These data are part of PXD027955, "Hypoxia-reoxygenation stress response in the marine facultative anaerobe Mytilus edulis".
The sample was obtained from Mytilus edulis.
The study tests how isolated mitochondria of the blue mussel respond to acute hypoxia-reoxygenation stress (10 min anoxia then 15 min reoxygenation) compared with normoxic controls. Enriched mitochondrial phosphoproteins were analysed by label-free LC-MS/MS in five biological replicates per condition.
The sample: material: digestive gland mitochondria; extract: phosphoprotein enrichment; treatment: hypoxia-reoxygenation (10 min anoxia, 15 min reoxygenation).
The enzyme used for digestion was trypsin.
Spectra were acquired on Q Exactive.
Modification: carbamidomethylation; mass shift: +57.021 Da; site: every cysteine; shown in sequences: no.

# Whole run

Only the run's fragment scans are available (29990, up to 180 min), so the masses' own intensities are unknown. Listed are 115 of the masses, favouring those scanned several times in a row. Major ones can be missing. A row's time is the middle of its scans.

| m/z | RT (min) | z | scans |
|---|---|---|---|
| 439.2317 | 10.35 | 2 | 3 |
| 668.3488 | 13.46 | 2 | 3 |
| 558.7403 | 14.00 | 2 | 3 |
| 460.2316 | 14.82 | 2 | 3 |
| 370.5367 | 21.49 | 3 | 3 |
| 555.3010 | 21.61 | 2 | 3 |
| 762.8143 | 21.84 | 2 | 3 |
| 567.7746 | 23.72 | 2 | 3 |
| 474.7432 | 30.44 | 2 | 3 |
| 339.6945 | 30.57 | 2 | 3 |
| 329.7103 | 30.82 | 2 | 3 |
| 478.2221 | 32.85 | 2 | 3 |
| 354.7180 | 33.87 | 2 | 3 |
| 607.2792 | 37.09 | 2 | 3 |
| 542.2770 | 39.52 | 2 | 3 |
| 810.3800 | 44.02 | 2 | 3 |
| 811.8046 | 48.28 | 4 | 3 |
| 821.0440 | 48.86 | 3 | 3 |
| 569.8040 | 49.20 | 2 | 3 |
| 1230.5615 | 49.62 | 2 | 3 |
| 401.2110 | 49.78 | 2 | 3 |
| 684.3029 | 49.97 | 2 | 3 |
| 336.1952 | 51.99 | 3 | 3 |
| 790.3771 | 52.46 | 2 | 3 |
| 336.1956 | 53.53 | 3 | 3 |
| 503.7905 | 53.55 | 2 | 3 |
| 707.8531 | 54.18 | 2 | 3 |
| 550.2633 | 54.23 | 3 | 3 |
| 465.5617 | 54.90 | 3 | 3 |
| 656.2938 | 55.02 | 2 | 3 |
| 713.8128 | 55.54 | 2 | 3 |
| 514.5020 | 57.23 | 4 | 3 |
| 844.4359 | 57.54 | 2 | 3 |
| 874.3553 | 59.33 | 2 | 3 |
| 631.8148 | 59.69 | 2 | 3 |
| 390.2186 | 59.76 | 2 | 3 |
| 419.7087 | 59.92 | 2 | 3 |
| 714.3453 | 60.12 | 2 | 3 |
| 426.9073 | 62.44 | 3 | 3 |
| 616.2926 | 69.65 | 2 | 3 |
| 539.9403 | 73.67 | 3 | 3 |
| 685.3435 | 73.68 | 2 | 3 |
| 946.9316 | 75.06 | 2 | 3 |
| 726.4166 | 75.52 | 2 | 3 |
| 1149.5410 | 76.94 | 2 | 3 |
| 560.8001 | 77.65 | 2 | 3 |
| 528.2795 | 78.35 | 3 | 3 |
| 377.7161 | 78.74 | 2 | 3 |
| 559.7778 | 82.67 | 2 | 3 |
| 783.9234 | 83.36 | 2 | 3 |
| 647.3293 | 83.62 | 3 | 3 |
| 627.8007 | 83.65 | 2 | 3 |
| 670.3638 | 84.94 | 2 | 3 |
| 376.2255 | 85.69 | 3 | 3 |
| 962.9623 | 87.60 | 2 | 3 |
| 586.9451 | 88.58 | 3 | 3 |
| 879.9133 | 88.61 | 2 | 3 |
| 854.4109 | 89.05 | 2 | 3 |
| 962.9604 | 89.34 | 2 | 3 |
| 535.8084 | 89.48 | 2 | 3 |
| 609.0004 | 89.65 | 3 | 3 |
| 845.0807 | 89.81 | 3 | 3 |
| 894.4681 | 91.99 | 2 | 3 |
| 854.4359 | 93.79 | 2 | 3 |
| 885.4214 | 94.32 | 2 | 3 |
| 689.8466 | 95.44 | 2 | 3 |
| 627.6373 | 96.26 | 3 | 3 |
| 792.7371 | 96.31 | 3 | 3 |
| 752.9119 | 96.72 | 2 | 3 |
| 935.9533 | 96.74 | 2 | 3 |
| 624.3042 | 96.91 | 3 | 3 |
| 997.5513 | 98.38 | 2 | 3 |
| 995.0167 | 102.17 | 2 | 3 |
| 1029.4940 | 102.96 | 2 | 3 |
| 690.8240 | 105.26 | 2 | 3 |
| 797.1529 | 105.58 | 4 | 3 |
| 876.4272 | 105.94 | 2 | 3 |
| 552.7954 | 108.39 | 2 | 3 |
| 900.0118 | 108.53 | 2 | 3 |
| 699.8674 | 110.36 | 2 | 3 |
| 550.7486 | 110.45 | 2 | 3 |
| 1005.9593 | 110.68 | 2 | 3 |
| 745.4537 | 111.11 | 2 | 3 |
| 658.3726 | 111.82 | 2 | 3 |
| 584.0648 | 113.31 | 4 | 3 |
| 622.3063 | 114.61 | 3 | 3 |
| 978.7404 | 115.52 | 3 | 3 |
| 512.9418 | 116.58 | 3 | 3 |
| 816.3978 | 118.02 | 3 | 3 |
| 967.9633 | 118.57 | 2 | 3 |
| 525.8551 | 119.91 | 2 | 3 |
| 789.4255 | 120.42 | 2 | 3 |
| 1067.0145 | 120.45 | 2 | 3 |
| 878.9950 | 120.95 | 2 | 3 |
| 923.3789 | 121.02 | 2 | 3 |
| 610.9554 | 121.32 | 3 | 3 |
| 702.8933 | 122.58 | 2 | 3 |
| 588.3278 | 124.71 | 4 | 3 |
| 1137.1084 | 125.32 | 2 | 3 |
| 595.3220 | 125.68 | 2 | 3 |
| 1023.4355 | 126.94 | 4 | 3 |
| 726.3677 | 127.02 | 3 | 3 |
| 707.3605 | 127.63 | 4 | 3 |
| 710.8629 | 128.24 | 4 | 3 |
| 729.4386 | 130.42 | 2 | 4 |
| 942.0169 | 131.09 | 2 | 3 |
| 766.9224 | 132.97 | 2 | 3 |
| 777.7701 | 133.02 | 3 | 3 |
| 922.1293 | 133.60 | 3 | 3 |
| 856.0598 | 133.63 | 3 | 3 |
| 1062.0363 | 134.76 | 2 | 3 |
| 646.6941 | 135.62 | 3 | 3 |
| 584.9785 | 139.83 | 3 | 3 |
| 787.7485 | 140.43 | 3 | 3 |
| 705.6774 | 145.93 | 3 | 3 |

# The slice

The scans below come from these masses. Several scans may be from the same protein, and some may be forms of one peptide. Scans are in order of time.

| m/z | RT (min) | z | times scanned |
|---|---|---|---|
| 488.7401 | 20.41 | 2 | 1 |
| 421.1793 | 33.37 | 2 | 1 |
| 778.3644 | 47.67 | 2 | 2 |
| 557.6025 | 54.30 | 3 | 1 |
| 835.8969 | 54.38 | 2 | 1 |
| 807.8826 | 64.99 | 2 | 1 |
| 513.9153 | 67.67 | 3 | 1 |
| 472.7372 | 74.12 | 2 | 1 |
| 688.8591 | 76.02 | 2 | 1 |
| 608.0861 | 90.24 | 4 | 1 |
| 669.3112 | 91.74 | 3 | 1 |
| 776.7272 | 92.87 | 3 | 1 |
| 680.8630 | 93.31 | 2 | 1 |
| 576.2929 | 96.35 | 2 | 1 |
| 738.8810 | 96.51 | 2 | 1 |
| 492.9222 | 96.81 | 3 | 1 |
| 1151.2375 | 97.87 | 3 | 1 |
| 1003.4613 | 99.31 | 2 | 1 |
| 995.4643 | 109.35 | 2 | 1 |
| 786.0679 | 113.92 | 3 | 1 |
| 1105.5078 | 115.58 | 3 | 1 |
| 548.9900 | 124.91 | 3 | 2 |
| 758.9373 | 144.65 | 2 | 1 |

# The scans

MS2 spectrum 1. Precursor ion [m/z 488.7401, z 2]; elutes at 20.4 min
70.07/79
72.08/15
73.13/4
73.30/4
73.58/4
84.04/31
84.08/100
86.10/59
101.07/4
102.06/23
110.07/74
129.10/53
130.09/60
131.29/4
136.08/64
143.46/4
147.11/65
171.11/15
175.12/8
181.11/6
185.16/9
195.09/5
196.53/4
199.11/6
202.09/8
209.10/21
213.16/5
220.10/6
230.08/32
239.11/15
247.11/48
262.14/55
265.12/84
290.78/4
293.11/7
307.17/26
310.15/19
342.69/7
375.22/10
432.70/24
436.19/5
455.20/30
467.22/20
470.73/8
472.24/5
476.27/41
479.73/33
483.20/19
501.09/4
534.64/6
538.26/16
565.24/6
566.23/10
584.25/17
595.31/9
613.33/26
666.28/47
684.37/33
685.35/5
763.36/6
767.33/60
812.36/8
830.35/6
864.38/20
Peptide matches:
#1 EYAHTLDK, probability 99%
Protein: DUOX (MEDL_49121, A0A8S3TS27)
Fragment assignments:
84.04,immonium E-H2O
84.08,immonium K-NH3
86.10,immonium L/I
102.06,a1
110.07,immonium H
129.10,y1-H2O
130.09,y1-NH3
136.08,immonium Y
147.11,y1
181.11,internal AH-CO
209.10,internal AH
239.11,internal HT
262.14,y2
265.12,a2
293.11,b2
307.17,y5++
310.15,internal AHT
342.69,y6++
375.22,y3
467.22,internal HTLD
476.27,y4
479.73,p-H2O++
483.20,b4-H2O
584.25,b5-H2O
595.31,y5-H2O
613.33,y5
684.37,y6
812.36,b7-H2O

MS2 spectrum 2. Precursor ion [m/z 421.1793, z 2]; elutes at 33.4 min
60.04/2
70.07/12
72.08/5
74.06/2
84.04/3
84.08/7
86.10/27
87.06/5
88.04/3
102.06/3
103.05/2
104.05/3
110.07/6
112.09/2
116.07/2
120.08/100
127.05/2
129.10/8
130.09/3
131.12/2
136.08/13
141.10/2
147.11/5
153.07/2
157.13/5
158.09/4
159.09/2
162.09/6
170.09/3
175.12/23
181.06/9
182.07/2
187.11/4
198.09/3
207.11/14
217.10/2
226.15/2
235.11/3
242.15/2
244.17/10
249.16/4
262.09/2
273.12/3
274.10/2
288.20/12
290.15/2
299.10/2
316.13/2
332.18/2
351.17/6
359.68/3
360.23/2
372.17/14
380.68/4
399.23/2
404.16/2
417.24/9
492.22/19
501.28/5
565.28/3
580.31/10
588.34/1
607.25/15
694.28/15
Peptide matches:
#1 FSDAMDR, probability 99%
Protein: DUOX (MEDL_49121, A0A8S3TS27)
Fragment assignments:
60.04,immonium S
88.04,immonium D
104.05,immonium M
112.09,immonium R-NH3
120.08,immonium F
158.09,y1-NH3
175.12,y1
207.11,a2
217.10,b2-H2O
235.11,b2
273.12,y2-NH3
274.10,internal SDA
290.15,y2
404.16,y3-NH3
492.22,y4
607.25,y5
694.28,y6

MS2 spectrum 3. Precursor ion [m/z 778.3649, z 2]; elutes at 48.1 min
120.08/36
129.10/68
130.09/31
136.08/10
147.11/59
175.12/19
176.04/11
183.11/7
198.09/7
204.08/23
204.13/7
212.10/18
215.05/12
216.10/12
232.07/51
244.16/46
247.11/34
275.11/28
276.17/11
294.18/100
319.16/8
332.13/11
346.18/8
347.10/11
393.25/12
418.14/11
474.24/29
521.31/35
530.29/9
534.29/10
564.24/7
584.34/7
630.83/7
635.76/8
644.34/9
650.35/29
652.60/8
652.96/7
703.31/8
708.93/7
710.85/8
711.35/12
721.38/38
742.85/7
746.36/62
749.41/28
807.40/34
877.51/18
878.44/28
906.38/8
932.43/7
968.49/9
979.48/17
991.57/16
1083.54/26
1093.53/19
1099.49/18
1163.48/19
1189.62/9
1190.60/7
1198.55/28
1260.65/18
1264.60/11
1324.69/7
Peptide matches:
#1 ACADM[+15.9949]NKVEGAVFK, probability 99%
Protein: DUOX (MEDL_49121, A0A8S3TS27)
Fragment assignments:
120.08,immonium F
129.10,y1-H2O
130.09,y1-NH3
147.11,y1
204.08,a2
232.07,b2
276.17,y2-H2O
294.18,y2
347.10,internal CAD
393.25,y3
418.14,b4
521.31,y5
650.35,y6
710.85,y13-CH4SO++
711.35,y13-CH4SO++ M+1
742.85,y13++
746.36,p-CH4SO++
749.41,y7
877.51,y8
906.38,b8
991.57,y9
1099.49,b11-CH4SO
1163.48,b11
1189.62,y11-CH4SO
1198.55,b12-CH4SO
1260.65,y12-CH4SO

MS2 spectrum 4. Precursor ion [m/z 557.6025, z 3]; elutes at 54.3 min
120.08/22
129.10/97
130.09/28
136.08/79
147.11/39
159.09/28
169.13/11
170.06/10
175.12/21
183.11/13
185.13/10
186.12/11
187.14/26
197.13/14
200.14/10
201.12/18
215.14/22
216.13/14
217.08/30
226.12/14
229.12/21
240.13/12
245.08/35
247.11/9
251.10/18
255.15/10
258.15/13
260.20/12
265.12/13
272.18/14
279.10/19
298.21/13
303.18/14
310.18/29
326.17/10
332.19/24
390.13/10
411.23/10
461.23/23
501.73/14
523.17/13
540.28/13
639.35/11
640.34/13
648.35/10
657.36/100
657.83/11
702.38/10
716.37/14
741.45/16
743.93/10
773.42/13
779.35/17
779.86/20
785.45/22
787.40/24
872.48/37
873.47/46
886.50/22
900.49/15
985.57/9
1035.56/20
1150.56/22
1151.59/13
Peptide matches:
#1 IDEYDYSKPVEGQK, probability 99%
Protein: Succinate dehydrogenase [ubiquinone] flavoprotein subunit, mitochondrial (MEDL_41764, A0A8S3TEG9)
Fragment assignments:
129.10,y1-H2O
130.09,y1-NH3
136.08,immonium Y
147.11,y1
201.12,a2
229.12,b2
258.15,y2-NH3
326.17,internal PVE
332.19,y3
461.23,y4
523.17,internal DEYD
639.35,y6-H2O
657.36,y6
779.35,y13++
779.86,y13++ M+1
785.45,y7
872.48,y8
1150.56,y10

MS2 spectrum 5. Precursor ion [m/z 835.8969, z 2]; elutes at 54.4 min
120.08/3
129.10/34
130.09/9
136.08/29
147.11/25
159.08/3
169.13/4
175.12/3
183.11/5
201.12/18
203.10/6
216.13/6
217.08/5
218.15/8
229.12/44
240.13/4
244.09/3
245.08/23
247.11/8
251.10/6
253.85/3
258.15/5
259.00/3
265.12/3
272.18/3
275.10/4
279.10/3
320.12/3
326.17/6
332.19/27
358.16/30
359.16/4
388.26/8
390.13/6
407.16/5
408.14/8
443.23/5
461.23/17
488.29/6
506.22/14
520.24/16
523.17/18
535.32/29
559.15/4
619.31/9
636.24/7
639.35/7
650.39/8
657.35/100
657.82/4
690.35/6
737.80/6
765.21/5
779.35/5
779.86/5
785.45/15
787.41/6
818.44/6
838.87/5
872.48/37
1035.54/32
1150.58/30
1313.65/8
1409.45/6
Same neutral mass as scan 4, at another charge and at about the same time. The peaks in common include that scan's y1, y3, y4, y6, y7, y8, y10 and y13++.
Peptide matches:
#1 IDEYDYSKPVEGQK, probability 99%
Protein: Succinate dehydrogenase [ubiquinone] flavoprotein subunit, mitochondrial (MEDL_41764, A0A8S3TEG9)
Fragment assignments:
129.10,y1-H2O
130.09,y1-NH3
136.08,immonium Y
147.11,y1
201.12,a2
216.13,internal SK
217.08,internal DE-CO
229.12,b2
245.08,internal DE
251.10,internal YS
258.15,y2-NH3
279.10,internal YD
326.17,internal PVE
332.19,y3
358.16,b3
390.13,internal DEY-H2O
408.14,internal DEY
443.23,y4-H2O
461.23,y4
523.17,internal DEYD
636.24,b5
639.35,y6-H2O
657.35,y6
779.35,y13++
785.45,y7
872.48,y8
1035.54,y9
1150.58,y10

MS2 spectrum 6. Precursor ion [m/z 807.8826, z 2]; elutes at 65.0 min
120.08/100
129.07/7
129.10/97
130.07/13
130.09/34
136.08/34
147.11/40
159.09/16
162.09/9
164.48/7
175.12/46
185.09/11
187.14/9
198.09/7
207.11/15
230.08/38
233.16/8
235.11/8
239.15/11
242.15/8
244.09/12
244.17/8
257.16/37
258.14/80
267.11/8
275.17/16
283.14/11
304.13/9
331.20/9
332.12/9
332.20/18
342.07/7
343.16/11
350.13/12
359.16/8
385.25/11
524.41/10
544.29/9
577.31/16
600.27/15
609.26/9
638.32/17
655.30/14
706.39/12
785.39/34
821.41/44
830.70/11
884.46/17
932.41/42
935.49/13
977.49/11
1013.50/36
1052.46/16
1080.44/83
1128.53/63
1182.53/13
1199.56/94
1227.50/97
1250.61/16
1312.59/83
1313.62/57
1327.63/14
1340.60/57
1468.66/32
Peptide matches:
#1 FSDAMDRQEFIQK, probability 99%
Protein: DUOX (MEDL_49121, A0A8S3TS27)
Fragment assignments:
120.08,immonium F
129.10,y1-H2O
130.09,y1-NH3
147.11,y1
207.11,a2
235.11,b2
257.16,y2-H2O
258.14,y2-NH3
275.17,y2
332.12,b3-H2O
350.13,b3
1080.44,b9
1227.50,b10
1312.59,a11
1340.60,b11
1468.66,b12

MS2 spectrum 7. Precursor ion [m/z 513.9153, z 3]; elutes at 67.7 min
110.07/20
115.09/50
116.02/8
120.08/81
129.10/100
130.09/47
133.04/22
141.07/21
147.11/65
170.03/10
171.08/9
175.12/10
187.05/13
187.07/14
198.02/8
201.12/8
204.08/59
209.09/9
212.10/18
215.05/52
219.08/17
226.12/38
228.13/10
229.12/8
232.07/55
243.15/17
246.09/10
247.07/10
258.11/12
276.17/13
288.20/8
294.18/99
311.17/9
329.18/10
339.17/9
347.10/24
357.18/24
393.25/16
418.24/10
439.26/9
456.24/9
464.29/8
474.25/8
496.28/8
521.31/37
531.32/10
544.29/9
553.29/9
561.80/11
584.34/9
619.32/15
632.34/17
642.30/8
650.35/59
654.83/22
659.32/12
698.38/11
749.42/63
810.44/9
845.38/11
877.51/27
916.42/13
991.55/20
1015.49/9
Relative to scan 3, the neutral mass is about 15.99 Da lighter. Shared peaks include scan 3's y1, y2, y3, y5, y6, y7, y8 and y9.
Peptide matches:
#1 ACADMNKVEGAVFK, probability 99%
Protein: DUOX (MEDL_49121, A0A8S3TS27)
Fragment assignments:
120.08,immonium F
129.10,y1-H2O
130.09,y1-NH3
133.04,immonium C(cam)
147.11,y1
187.07,internal AD
201.12,internal VE-CO
204.08,a2
219.08,internal DM-CO
228.13,internal GAV
229.12,internal VE
232.07,b2
243.15,internal NK
246.09,internal MN
247.07,internal DM
258.11,internal EGA
276.17,y2-H2O
294.18,y2
347.10,internal CAD
357.18,internal VEGA
393.25,y3
439.26,y8++
464.29,y4
496.28,y9++
521.31,y5
553.29,y10-NH3++
561.80,y10++
619.32,y11++
632.34,y6-H2O
650.35,y6
654.83,y12++
749.42,y7
877.51,y8
991.55,y9

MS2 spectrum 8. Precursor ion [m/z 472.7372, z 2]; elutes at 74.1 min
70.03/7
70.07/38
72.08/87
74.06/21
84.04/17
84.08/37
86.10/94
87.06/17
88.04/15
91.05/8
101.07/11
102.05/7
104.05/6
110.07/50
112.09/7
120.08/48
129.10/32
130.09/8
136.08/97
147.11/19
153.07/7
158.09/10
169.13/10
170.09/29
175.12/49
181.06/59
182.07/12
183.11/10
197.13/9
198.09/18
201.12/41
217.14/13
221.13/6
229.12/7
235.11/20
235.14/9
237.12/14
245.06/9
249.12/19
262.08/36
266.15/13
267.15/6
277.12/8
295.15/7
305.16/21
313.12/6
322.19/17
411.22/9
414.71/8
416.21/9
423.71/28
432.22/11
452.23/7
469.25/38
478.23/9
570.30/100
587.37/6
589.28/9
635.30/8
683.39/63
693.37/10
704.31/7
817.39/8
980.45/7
Peptide matches:
#1 NM[+15.9949]ITFFR, probability 99%
Protein: DUOX (MEDL_49121, A0A8S3TS27)
Fragment assignments:
74.06,immonium T
86.10,immonium L/I
87.06,a1
104.05,immonium M
112.09,immonium R-NH3
120.08,immonium F
158.09,y1-NH3
175.12,y1
198.09,b2-CH4SO
245.06,b2-NH3
262.08,b2
305.16,y2-NH3
322.19,y2
452.23,y3-NH3
469.25,y3
570.30,y4
683.39,y5

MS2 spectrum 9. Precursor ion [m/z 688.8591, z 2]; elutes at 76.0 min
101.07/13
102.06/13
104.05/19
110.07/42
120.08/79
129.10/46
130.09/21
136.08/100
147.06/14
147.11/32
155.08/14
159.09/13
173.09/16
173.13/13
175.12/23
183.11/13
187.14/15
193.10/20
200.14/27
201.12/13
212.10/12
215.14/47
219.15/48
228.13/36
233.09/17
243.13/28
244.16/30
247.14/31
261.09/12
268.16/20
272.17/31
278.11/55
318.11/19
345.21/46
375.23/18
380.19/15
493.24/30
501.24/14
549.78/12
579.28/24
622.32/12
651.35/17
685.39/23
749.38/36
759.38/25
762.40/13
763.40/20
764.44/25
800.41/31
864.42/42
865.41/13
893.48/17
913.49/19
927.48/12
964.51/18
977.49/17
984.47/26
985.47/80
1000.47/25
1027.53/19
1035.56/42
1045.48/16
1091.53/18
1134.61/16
Peptide matches:
#1 ATLNLDGISM[+15.9949]PTK, probability 99%
Protein: DUOX (MEDL_49121, A0A8S3TS27)
Fragment assignments:
104.05,immonium M
129.10,y1-H2O
130.09,y1-NH3
147.11,y1
155.08,b2-H2O
173.09,b2
268.16,b3-H2O
345.21,y3
579.28,y5
685.39,y7-CH4SO
749.38,y7
800.41,y8-CH4SO
864.42,y8
977.49,y9
1091.53,y10

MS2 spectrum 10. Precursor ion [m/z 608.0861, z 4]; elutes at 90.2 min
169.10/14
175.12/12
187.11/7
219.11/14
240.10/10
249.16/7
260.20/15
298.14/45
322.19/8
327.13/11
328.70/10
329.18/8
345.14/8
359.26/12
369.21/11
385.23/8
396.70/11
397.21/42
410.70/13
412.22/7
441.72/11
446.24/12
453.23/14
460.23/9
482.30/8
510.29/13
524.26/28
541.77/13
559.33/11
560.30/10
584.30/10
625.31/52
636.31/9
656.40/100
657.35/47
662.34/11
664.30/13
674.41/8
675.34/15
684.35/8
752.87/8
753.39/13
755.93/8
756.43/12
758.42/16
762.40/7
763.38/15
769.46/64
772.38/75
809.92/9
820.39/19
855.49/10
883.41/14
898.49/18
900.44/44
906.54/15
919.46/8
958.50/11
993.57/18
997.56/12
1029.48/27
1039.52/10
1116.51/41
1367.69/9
Peptide matches:
#1 GVGPEKDHVYLQLSHLPAEVLK, probability 90%
Protein: Succinate dehydrogenase [ubiquinone] flavoprotein subunit, mitochondrial (MEDL_41764, A0A8S3TEG9)
Fragment assignments:
260.20,y2
298.14,internal PAE
328.70,y6++
329.18,internal QLS
359.26,y3
397.21,internal PAEV
410.70,b8++
412.22,internal GPEK
460.23,b9++
510.29,internal PAEVL
541.77,b10++
656.40,y6
662.34,b12++
674.41,y12++
753.39,b14-H2O++
755.93,y13++
756.43,y13++ M+1
758.42,y20+++
762.40,b14++
820.39,b8
906.54,y8
919.46,b9
993.57,y9

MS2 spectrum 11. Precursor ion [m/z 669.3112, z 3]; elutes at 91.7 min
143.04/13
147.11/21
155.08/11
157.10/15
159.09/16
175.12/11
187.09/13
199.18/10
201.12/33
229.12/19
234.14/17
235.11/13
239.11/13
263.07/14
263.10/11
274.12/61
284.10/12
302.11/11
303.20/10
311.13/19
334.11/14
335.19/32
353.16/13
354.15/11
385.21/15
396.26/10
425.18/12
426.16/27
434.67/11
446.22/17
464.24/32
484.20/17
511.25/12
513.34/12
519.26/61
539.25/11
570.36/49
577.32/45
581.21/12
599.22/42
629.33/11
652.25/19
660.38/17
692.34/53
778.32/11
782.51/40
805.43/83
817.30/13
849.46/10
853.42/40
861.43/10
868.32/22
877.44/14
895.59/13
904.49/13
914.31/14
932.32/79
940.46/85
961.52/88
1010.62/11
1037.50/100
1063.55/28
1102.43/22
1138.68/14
Peptide matches:
#1 HTNMDAM[+15.9949]DLGVLDIETSK, probability 99%
Protein: DUOX (MEDL_49121, A0A8S3TS27)
Fragment assignments:
147.11,y1
157.10,internal GV
201.12,internal DL-CO
229.12,internal DL
234.14,y2
239.11,b2
263.07,internal M[+15.9949]D
334.11,internal DAM[+15.9949]
335.19,y3
353.16,b3
385.21,internal DLGV
446.22,y4-H2O
464.24,y4
484.20,b4
577.32,y5
581.21,b5-H2O
599.22,b5
652.25,b6-H2O
692.34,y6
805.43,y7
817.30,b7
868.32,b8-CH4SO
904.49,y8
914.31,b8-H2O
932.32,b8
961.52,y9
1102.43,b10

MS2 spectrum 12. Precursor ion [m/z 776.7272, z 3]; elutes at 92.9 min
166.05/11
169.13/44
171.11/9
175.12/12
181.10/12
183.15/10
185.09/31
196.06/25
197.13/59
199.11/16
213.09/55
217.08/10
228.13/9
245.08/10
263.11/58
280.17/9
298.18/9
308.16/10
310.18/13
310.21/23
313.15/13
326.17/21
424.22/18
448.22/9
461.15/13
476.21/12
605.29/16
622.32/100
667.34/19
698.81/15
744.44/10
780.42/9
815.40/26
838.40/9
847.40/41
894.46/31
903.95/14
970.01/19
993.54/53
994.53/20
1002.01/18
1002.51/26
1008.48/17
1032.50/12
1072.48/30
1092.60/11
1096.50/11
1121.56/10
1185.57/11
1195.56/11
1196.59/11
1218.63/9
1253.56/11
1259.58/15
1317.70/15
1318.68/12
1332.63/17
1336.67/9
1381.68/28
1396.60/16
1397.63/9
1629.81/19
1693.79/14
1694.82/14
Peptide matches:
#1 DPIPVLPTVHYNM[+15.9949]GGVPTNYK, probability 99%
Protein: Succinate dehydrogenase [ubiquinone] flavoprotein subunit, mitochondrial (MEDL_41764, A0A8S3TEG9)
Fragment assignments:
185.09,a2
213.09,b2
298.18,a3
308.16,b3-H2O
310.18,y2
310.21,internal IPV
313.15,internal PTN
326.17,b3
424.22,y3
476.21,internal PTNY
605.29,y5-NH3
622.32,y5
698.81,y12++
815.40,y15-CH4SO++
838.40,y15-H2O++
847.40,y15++
903.95,y16++
970.01,y18-CH4SO++
1002.01,y18++
1002.51,y18++ M+1
1032.50,y10-CH4SO
1096.50,y10
1259.58,y11
1332.63,y12-CH4SO
1629.81,y15-CH4SO
1693.79,y15

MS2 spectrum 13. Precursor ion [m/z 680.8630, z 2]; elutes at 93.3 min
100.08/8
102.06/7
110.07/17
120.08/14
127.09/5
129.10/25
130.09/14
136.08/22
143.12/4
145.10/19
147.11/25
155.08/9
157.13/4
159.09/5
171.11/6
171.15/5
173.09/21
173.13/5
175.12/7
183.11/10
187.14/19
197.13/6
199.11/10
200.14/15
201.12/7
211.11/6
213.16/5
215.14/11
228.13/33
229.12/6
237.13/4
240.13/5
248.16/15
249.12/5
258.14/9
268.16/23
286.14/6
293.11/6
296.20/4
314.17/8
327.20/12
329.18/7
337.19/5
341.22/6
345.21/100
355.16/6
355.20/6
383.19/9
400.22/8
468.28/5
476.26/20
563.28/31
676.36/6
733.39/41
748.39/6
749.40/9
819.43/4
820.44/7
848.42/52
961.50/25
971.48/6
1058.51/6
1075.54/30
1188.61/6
Compared with scan 9, the neutral mass is about 15.99 Da lighter. The peaks in common include scan 9's b2, y1 and y3. Moved by the same mass: that scan's y5 to 563.28, y7 to 733.39, y8 to 848.42, y9 to 961.50, y10 to 1075.54.
Peptide matches:
#1 ATLNLDGISMPTK, probability 99%
Protein: DUOX (MEDL_49121, A0A8S3TS27)
Fragment assignments:
129.10,y1-H2O
130.09,y1-NH3
143.12,internal GI-CO
145.10,a2
147.11,y1
155.08,b2-H2O
171.11,internal GI
173.09,b2
173.13,internal IS-CO
183.11,internal IS-H2O
187.14,internal TL-CO
197.13,internal TL-H2O
199.11,internal PT
200.14,internal LN-CO
201.12,internal IS
215.14,internal TL
228.13,internal LN
229.12,internal LD
240.13,internal GIS-H2O
248.16,y2
258.14,internal GIS
268.16,b3-H2O
286.14,internal LDG
327.20,y3-H2O
329.18,internal TLN
341.22,internal LNL
345.21,y3
383.19,b4-NH3
476.26,y4
563.28,y5
676.36,y6
733.39,y7
848.42,y8
961.50,y9
1058.51,y10-NH3
1075.54,y10

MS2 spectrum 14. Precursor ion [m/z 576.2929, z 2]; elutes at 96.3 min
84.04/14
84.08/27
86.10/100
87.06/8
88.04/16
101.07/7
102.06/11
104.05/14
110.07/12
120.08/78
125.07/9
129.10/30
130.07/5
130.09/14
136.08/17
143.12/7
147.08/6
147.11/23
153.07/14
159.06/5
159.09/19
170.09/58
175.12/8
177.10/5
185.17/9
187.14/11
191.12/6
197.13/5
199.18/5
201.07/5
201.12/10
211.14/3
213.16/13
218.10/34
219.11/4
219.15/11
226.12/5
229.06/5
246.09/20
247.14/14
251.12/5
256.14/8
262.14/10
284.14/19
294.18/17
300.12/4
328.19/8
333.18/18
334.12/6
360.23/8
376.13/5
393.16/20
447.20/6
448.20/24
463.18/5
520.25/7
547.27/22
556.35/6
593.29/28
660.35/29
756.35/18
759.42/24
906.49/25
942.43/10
Peptide matches:
#1 NMFVLVDADK, probability 99%
Protein: DUOX (MEDL_49121, A0A8S3TS27)
Fragment assignments:
84.08,immonium K-NH3
86.10,immonium L/I
87.06,a1
88.04,immonium D
104.05,immonium M
120.08,immonium F
129.10,y1-H2O
130.09,y1-NH3
147.11,y1
185.17,internal VL-CO
213.16,internal VL
218.10,a2
219.15,internal FV-CO
229.06,b2-NH3
246.09,b2
247.14,internal FV
262.14,y2
328.19,internal LVD
333.18,y3
360.23,internal FVL
376.13,b3-NH3
393.16,b3
448.20,y4
547.27,y5
660.35,y6
759.42,y7
906.49,y8

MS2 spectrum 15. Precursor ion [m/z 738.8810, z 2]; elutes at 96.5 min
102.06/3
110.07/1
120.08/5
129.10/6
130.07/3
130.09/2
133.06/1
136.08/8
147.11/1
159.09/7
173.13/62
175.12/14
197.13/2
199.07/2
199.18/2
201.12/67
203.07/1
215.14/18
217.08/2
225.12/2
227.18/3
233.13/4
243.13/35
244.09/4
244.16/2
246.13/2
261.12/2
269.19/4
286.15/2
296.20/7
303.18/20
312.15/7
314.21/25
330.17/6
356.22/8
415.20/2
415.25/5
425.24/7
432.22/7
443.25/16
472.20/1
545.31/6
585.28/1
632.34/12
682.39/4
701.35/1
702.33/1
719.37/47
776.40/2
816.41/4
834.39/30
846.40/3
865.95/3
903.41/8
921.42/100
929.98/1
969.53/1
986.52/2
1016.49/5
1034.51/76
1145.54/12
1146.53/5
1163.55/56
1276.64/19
Peptide matches:
#1 SLLELSDSSLEQR, probability 99%
Protein: DUOX (MEDL_49121, A0A8S3TS27)
Fragment assignments:
102.06,immonium E
173.13,a2
175.12,y1
199.18,internal LL-CO
201.12,b2
203.07,internal SD
215.14,internal LE-CO
225.12,internal LE-H2O
227.18,internal LL
243.13,internal LE
286.15,y2-NH3
296.20,b3-H2O
303.18,y2
312.15,internal ELS-H2O
314.21,b3
330.17,internal ELS
356.22,internal LLE
415.25,a4
425.24,b4-H2O
432.22,y3
443.25,b4
545.31,y4
632.34,y5
701.35,y6-H2O
702.33,y6-NH3
719.37,y6
834.39,y7
903.41,y8-H2O
921.42,y8
1016.49,y9-H2O
1034.51,y9
1145.54,y10-H2O
1146.53,y10-NH3
1163.55,y10
1276.64,y11

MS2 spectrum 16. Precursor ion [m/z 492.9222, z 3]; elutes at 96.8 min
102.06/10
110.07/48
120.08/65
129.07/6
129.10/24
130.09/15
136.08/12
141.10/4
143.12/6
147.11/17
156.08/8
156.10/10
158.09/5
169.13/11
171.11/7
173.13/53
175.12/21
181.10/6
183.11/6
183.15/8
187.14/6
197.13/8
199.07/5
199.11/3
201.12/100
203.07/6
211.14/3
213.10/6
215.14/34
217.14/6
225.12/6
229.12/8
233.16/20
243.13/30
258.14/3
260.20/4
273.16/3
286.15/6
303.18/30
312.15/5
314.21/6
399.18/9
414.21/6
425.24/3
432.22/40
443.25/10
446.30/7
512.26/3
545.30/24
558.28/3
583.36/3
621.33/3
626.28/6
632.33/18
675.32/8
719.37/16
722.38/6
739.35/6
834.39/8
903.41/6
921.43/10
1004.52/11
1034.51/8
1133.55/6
The same neutral mass as scan 15, in a different charge state and at about the same time. Shared peaks include scan 15's y2, y3, y4, y5, y6, y7, y8 and y9.
Peptide matches:
#1 SLLELSDSSLEQR, probability 99%
Protein: DUOX (MEDL_49121, A0A8S3TS27)
Fragment assignments:
102.06,immonium E
158.09,y1-NH3
173.13,a2
175.12,y1
183.11,b2-H2O
201.12,b2
203.07,internal SD
215.14,internal LE-CO
225.12,internal LE-H2O
243.13,internal LE
273.16,y4++
286.15,y2-NH3
303.18,y2
314.21,b3
414.21,y3-H2O
425.24,b4-H2O
432.22,y3
443.25,b4
545.30,y4
632.33,y5
719.37,y6
834.39,y7
903.41,y8-H2O
921.43,y8
1034.51,y9

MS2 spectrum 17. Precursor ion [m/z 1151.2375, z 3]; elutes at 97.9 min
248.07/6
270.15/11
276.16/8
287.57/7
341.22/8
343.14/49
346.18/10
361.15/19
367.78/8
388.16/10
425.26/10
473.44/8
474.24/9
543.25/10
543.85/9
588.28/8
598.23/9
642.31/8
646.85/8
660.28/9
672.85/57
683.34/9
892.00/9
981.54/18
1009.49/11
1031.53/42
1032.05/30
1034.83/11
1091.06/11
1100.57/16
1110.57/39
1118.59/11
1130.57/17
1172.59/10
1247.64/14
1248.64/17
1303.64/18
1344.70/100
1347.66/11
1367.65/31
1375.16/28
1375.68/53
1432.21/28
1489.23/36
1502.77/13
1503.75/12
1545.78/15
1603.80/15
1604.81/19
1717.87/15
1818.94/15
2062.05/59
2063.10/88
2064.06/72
Peptide matches:
#1 ISCLNLGSNEYHPFTLTSAPHEENLSLHIR selected as M+2, probability 60%
#2 ISCLNLGSN[+0.9840]EYHPFTLTSAPHEENLSLHIR selected as M+1, probability 25%
Protein: DUOX (MEDL_49121, A0A8S3TS27)
Fragment assignments (first sequence):
248.07,internal SC
341.22,internal LNL
343.14,b3-H2O
346.18,internal PFT
361.15,b3
388.16,internal CLN
425.26,y3
474.24,b4
588.28,b5
672.85,y11++
981.54,y8
1009.49,b18-NH3++
1031.53,y18++
1091.06,y19-H2O++
1110.57,y9
1172.59,y20-H2O++
1247.64,y10
1248.64,y10 M+1
1344.70,y11
1375.16,y24++
1502.77,y13
1603.80,y14
2062.05,y18

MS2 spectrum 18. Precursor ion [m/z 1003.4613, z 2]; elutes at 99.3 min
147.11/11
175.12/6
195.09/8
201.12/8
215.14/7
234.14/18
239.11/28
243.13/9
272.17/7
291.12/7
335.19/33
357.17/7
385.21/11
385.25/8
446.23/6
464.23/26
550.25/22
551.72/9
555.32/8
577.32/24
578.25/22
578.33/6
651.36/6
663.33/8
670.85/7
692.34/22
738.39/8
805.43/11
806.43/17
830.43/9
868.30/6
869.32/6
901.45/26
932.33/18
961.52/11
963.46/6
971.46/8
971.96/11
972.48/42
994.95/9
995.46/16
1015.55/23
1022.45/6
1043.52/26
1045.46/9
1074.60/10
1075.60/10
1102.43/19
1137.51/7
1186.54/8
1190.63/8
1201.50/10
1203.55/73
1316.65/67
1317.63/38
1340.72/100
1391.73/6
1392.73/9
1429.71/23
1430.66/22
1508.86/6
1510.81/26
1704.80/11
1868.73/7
Same neutral mass as scan 11, in a different charge state, but 8 min later. A modification may sit on another residue here, which would move the fragments between the two sites. The peaks in common include that scan's y1, y2, y3, y4, y5, y6, y7 and y9.
Peptide matches:
#1 HTNM[+15.9949]DAMDLGVLDIETSK, probability 70%
#2 HTNMDAM[+15.9949]DLGVLDIETSK, probability 25%
Protein: DUOX (MEDL_49121, A0A8S3TS27)
Fragment assignments (first sequence):
147.11,y1
234.14,y2
239.11,b2
335.19,y3
385.21,internal DLGV
446.23,y4-H2O
464.23,y4
551.72,b10++
577.32,y5
692.34,y6
805.43,y7
932.33,b8
961.52,y9
971.46,p-CH4SO++
994.95,p-NH3++
995.46,p-NH3++ M+1
1074.60,y10
1075.60,y10 M+1
1102.43,b10
1201.50,b11
1391.73,y13
1392.73,y13 M+1

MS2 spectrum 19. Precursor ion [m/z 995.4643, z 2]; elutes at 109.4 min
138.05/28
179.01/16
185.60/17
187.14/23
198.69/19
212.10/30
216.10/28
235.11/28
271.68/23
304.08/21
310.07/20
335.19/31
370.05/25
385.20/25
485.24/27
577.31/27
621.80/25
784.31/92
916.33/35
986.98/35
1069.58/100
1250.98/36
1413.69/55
Against scan 11, this peptide measures about 16.00 Da lighter. Recurring here: that scan's y3 and y5. Shifted by that mass: that scan's b8 to 916.33.
Peptide matches:
#1 HTNMDAMDLGVLDIETSK, probability 60%
Protein: DUOX (MEDL_49121, A0A8S3TS27), if the peptide is right
Fragment assignments:
335.19,y3
577.31,y5
916.33,b8

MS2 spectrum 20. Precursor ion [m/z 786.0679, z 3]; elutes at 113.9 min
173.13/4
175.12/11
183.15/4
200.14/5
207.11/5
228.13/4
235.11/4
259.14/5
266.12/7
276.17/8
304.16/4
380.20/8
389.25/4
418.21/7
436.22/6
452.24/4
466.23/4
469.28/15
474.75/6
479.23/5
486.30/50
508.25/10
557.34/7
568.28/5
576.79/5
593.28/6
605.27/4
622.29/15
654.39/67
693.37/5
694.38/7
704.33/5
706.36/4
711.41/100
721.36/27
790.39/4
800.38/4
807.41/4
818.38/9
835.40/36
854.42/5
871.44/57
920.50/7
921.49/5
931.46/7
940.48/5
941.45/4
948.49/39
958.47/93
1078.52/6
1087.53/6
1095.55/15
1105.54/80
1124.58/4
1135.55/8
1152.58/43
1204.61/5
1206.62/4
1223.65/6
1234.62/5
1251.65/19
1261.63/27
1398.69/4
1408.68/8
Peptide matches:
#1 LEHQNVNLFGVFSCGPAPLTR, probability 99%
Protein: DUOX (MEDL_49121, A0A8S3TS27)
Fragment assignments:
175.12,y1
200.14,internal NL-CO
207.11,internal FS-CO
228.13,internal NL
235.11,internal FS
259.14,y2-NH3
266.12,internal HQ
276.17,y2
304.16,internal FGV
389.25,y3
418.21,b7++
436.22,y8++
466.23,b8-NH3++
469.28,y4-NH3
474.75,b8++
479.23,internal HQNV
486.30,y4
508.25,b4
557.34,y5
568.28,b10-NH3++
576.79,b10++
605.27,b5-NH3
622.29,b5
654.39,y6
693.37,a6
694.38,y7-NH3
704.33,b6-NH3
711.41,y7
721.36,b6
807.41,a7
818.38,b7-NH3
835.40,b7
854.42,y8-NH3
871.44,y8
920.50,a8
931.46,b8-NH3
941.45,y9-NH3
948.49,b8
958.47,y9
1087.53,y10-H2O
1095.55,b9
1105.54,y10
1124.58,a10
1135.55,b10-NH3
1152.58,b10
1204.61,y11
1223.65,a11
1234.62,b11-NH3
1251.65,b11
1261.63,y12

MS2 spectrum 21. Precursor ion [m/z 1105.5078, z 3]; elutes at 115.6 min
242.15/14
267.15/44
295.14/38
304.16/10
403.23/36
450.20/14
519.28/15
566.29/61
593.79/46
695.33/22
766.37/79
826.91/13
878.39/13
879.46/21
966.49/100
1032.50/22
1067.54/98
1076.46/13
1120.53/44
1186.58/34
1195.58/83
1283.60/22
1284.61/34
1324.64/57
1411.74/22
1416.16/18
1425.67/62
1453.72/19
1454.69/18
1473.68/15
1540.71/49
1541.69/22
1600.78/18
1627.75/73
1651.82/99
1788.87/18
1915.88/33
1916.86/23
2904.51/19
Peptide matches:
#1 AGLQN[+0.9840]EDM[+15.9949]EFVQFHPTGIYGAGCLITEGSR, probability 40%
#2 AGLQ[+0.9840]NEDM[+15.9949]EFVQFHPTGIYGAGCLITEGSR, probability 10%
#3 AGLQNEDM[+15.9949]EFVQFHPTGIYGAGCLITEGSR selected as M+1, probability 5%
Protein: Succinate dehydrogenase [ubiquinone] flavoprotein subunit, mitochondrial (MEDL_41764, A0A8S3TEG9), if the peptide is right
Fragment assignments (first sequence):
242.15,b3
1032.50,y19++
1120.53,y11
1283.60,y12
1284.61,y23-H2O++
1453.72,y14
1651.82,y16
1788.87,y17

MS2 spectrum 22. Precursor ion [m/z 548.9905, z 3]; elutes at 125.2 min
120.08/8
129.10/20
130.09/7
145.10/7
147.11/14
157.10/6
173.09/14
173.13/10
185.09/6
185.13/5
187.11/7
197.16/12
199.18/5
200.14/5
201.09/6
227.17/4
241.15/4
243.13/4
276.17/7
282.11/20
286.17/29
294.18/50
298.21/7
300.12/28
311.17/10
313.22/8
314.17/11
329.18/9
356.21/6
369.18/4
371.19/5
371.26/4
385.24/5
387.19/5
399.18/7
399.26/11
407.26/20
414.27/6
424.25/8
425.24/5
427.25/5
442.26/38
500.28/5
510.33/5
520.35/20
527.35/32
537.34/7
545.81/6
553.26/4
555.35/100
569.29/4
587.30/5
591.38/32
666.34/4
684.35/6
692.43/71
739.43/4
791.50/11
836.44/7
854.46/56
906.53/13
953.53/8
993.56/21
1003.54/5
Peptide matches:
#1 KAELLPSDVTALIFK, probability 99%
Protein: DUOX (MEDL_49121, A0A8S3TS27)
Fragment assignments:
120.08,immonium F
129.10,y1-H2O
130.09,y1-NH3
145.10,internal TA-CO
147.11,y1
157.10,internal PS-CO
173.09,internal TA
185.09,internal PS
185.13,internal AL
199.18,internal LL-CO
200.14,b2
201.09,internal AE
227.17,internal LL
243.13,internal EL
276.17,y2-H2O
282.11,internal PSD-H2O
286.17,internal TAL
294.18,y2
298.21,internal ALI
300.12,internal PSD
311.17,b3-H2O
314.17,internal AEL
329.18,b3
356.21,internal ELL
385.24,internal VTAL
387.19,internal DVTA
399.18,internal PSDV
399.26,internal TALI
407.26,y3
414.27,a4
424.25,b4-H2O
425.24,b4-NH3
427.25,internal AELL
442.26,b4
520.35,y4
527.35,a5
537.34,b5-H2O
545.81,y10++
555.35,b5
591.38,y5
692.43,y6
739.43,b7
791.50,y7
836.44,b8-H2O
854.46,b8
906.53,y8
953.53,b9
993.56,y9

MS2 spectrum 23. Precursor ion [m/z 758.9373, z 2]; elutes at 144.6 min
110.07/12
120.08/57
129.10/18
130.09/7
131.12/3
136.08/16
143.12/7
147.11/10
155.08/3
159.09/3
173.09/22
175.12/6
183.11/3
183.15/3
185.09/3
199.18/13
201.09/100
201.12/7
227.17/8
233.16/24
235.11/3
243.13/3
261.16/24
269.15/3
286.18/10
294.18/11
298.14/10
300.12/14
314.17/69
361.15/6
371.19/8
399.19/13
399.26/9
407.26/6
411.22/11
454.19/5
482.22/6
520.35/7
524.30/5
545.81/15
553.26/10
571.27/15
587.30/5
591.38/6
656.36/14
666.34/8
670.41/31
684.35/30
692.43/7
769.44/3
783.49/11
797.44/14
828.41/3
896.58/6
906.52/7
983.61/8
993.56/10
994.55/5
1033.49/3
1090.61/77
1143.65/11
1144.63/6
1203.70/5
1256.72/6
Against scan 22, this peptide measures about 128.09 Da lighter. The peaks in common include scan 22's y2, y3, y4, y5, y6, y8, y9 and y10++. Shifted by that mass: that scan's b3 to 201.09 (b2 here), b4 to 314.17 (b3 here).
Peptide matches:
#1 AELLPSDVTALIFK, probability 99%
Protein: DUOX (MEDL_49121, A0A8S3TS27)
Fragment assignments:
120.08,immonium F
129.10,y1-H2O
130.09,y1-NH3
147.11,y1
173.09,a2
183.11,internal VT-H2O
185.09,internal PS
199.18,internal LL-CO
201.09,b2
201.12,internal VT
227.17,internal LL
233.16,internal IF-CO
243.13,internal EL
261.16,internal IF
286.18,a3
294.18,y2
300.12,internal PSD
314.17,b3
399.19,internal PSDV
399.26,internal TALI
407.26,y3
520.35,y4
524.30,b5
545.81,y10++
571.27,internal PSDVTA
591.38,y5
692.43,y6
906.52,y8
993.56,y9
1090.61,y10
1203.70,y11

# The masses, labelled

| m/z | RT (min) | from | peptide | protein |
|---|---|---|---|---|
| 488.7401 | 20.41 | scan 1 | EYAHTLDK | DUOX (A0A8S3TS27) |
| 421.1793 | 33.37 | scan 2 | FSDAMDR | DUOX (A0A8S3TS27) |
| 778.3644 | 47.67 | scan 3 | ACADM[+15.9949]NKVEGAVFK | DUOX (A0A8S3TS27) |
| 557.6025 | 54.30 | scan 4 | IDEYDYSKPVEGQK | Succinate dehydrogenase [ubiquinone] flavoprotein subunit, mitochondrial (A0A8S3TEG9) |
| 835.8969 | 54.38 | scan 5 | IDEYDYSKPVEGQK | Succinate dehydrogenase [ubiquinone] flavoprotein subunit, mitochondrial (A0A8S3TEG9) |
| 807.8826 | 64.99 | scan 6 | FSDAMDRQEFIQK | DUOX (A0A8S3TS27) |
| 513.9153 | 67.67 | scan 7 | ACADMNKVEGAVFK | DUOX (A0A8S3TS27) |
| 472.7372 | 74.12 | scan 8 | NM[+15.9949]ITFFR | DUOX (A0A8S3TS27) |
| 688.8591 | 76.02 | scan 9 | ATLNLDGISM[+15.9949]PTK | DUOX (A0A8S3TS27) |
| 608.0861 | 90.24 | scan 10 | GVGPEKDHVYLQLSHLPAEVLK | Succinate dehydrogenase [ubiquinone] flavoprotein subunit, mitochondrial (A0A8S3TEG9) |
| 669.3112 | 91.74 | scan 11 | HTNMDAM[+15.9949]DLGVLDIETSK | DUOX (A0A8S3TS27) |
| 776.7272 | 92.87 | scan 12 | DPIPVLPTVHYNM[+15.9949]GGVPTNYK | Succinate dehydrogenase [ubiquinone] flavoprotein subunit, mitochondrial (A0A8S3TEG9) |
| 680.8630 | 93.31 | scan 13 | ATLNLDGISMPTK | DUOX (A0A8S3TS27) |
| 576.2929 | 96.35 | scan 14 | NMFVLVDADK | DUOX (A0A8S3TS27) |
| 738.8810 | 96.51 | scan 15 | SLLELSDSSLEQR | DUOX (A0A8S3TS27) |
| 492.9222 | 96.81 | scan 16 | SLLELSDSSLEQR | DUOX (A0A8S3TS27) |
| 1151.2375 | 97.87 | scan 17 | ISCLNLGSNEYHPFTLTSAPHEENLSLHIR selected as M+2 (uncertain) | DUOX (A0A8S3TS27) |
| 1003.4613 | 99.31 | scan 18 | HTNM[+15.9949]DAMDLGVLDIETSK (site uncertain) | DUOX (A0A8S3TS27) |
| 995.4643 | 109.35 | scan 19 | HTNMDAMDLGVLDIETSK (uncertain) | DUOX (A0A8S3TS27), if the peptide is right |
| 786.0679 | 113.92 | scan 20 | LEHQNVNLFGVFSCGPAPLTR | DUOX (A0A8S3TS27) |
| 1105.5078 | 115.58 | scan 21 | AGLQN[+0.9840]EDM[+15.9949]EFVQFHPTGIYGAGCLITEGSR (only a guess) | Succinate dehydrogenase [ubiquinone] flavoprotein subunit, mitochondrial (A0A8S3TEG9), if the peptide is right |
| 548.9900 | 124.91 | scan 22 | KAELLPSDVTALIFK | DUOX (A0A8S3TS27) |
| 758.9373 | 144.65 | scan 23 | AELLPSDVTALIFK | DUOX (A0A8S3TS27) |

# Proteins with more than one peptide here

- Scans 1, 2, 3, 6, 7, 8, 9, 11, 13, 14, 15, 16, 17, 18, 20, 22 and 23: 13 peptides of DUOX (MEDL_49121, A0A8S3TS27). These scans cover residues 242-254, 304-321, 348-357, 408-420, 454-474, 609-615, 779-793, 808-837, 1008-1028 and 1033-1046 of its 1052 residues. Scan 19 may belong here too.
- Scans 4, 5, 10 and 12: 3 peptides of Succinate dehydrogenase [ubiquinone] flavoprotein subunit, mitochondrial (MEDL_41764, A0A8S3TEG9). These scans cover residues 359-380, 401-421 and 604-617 of its 681 residues. Scan 21 may belong here too.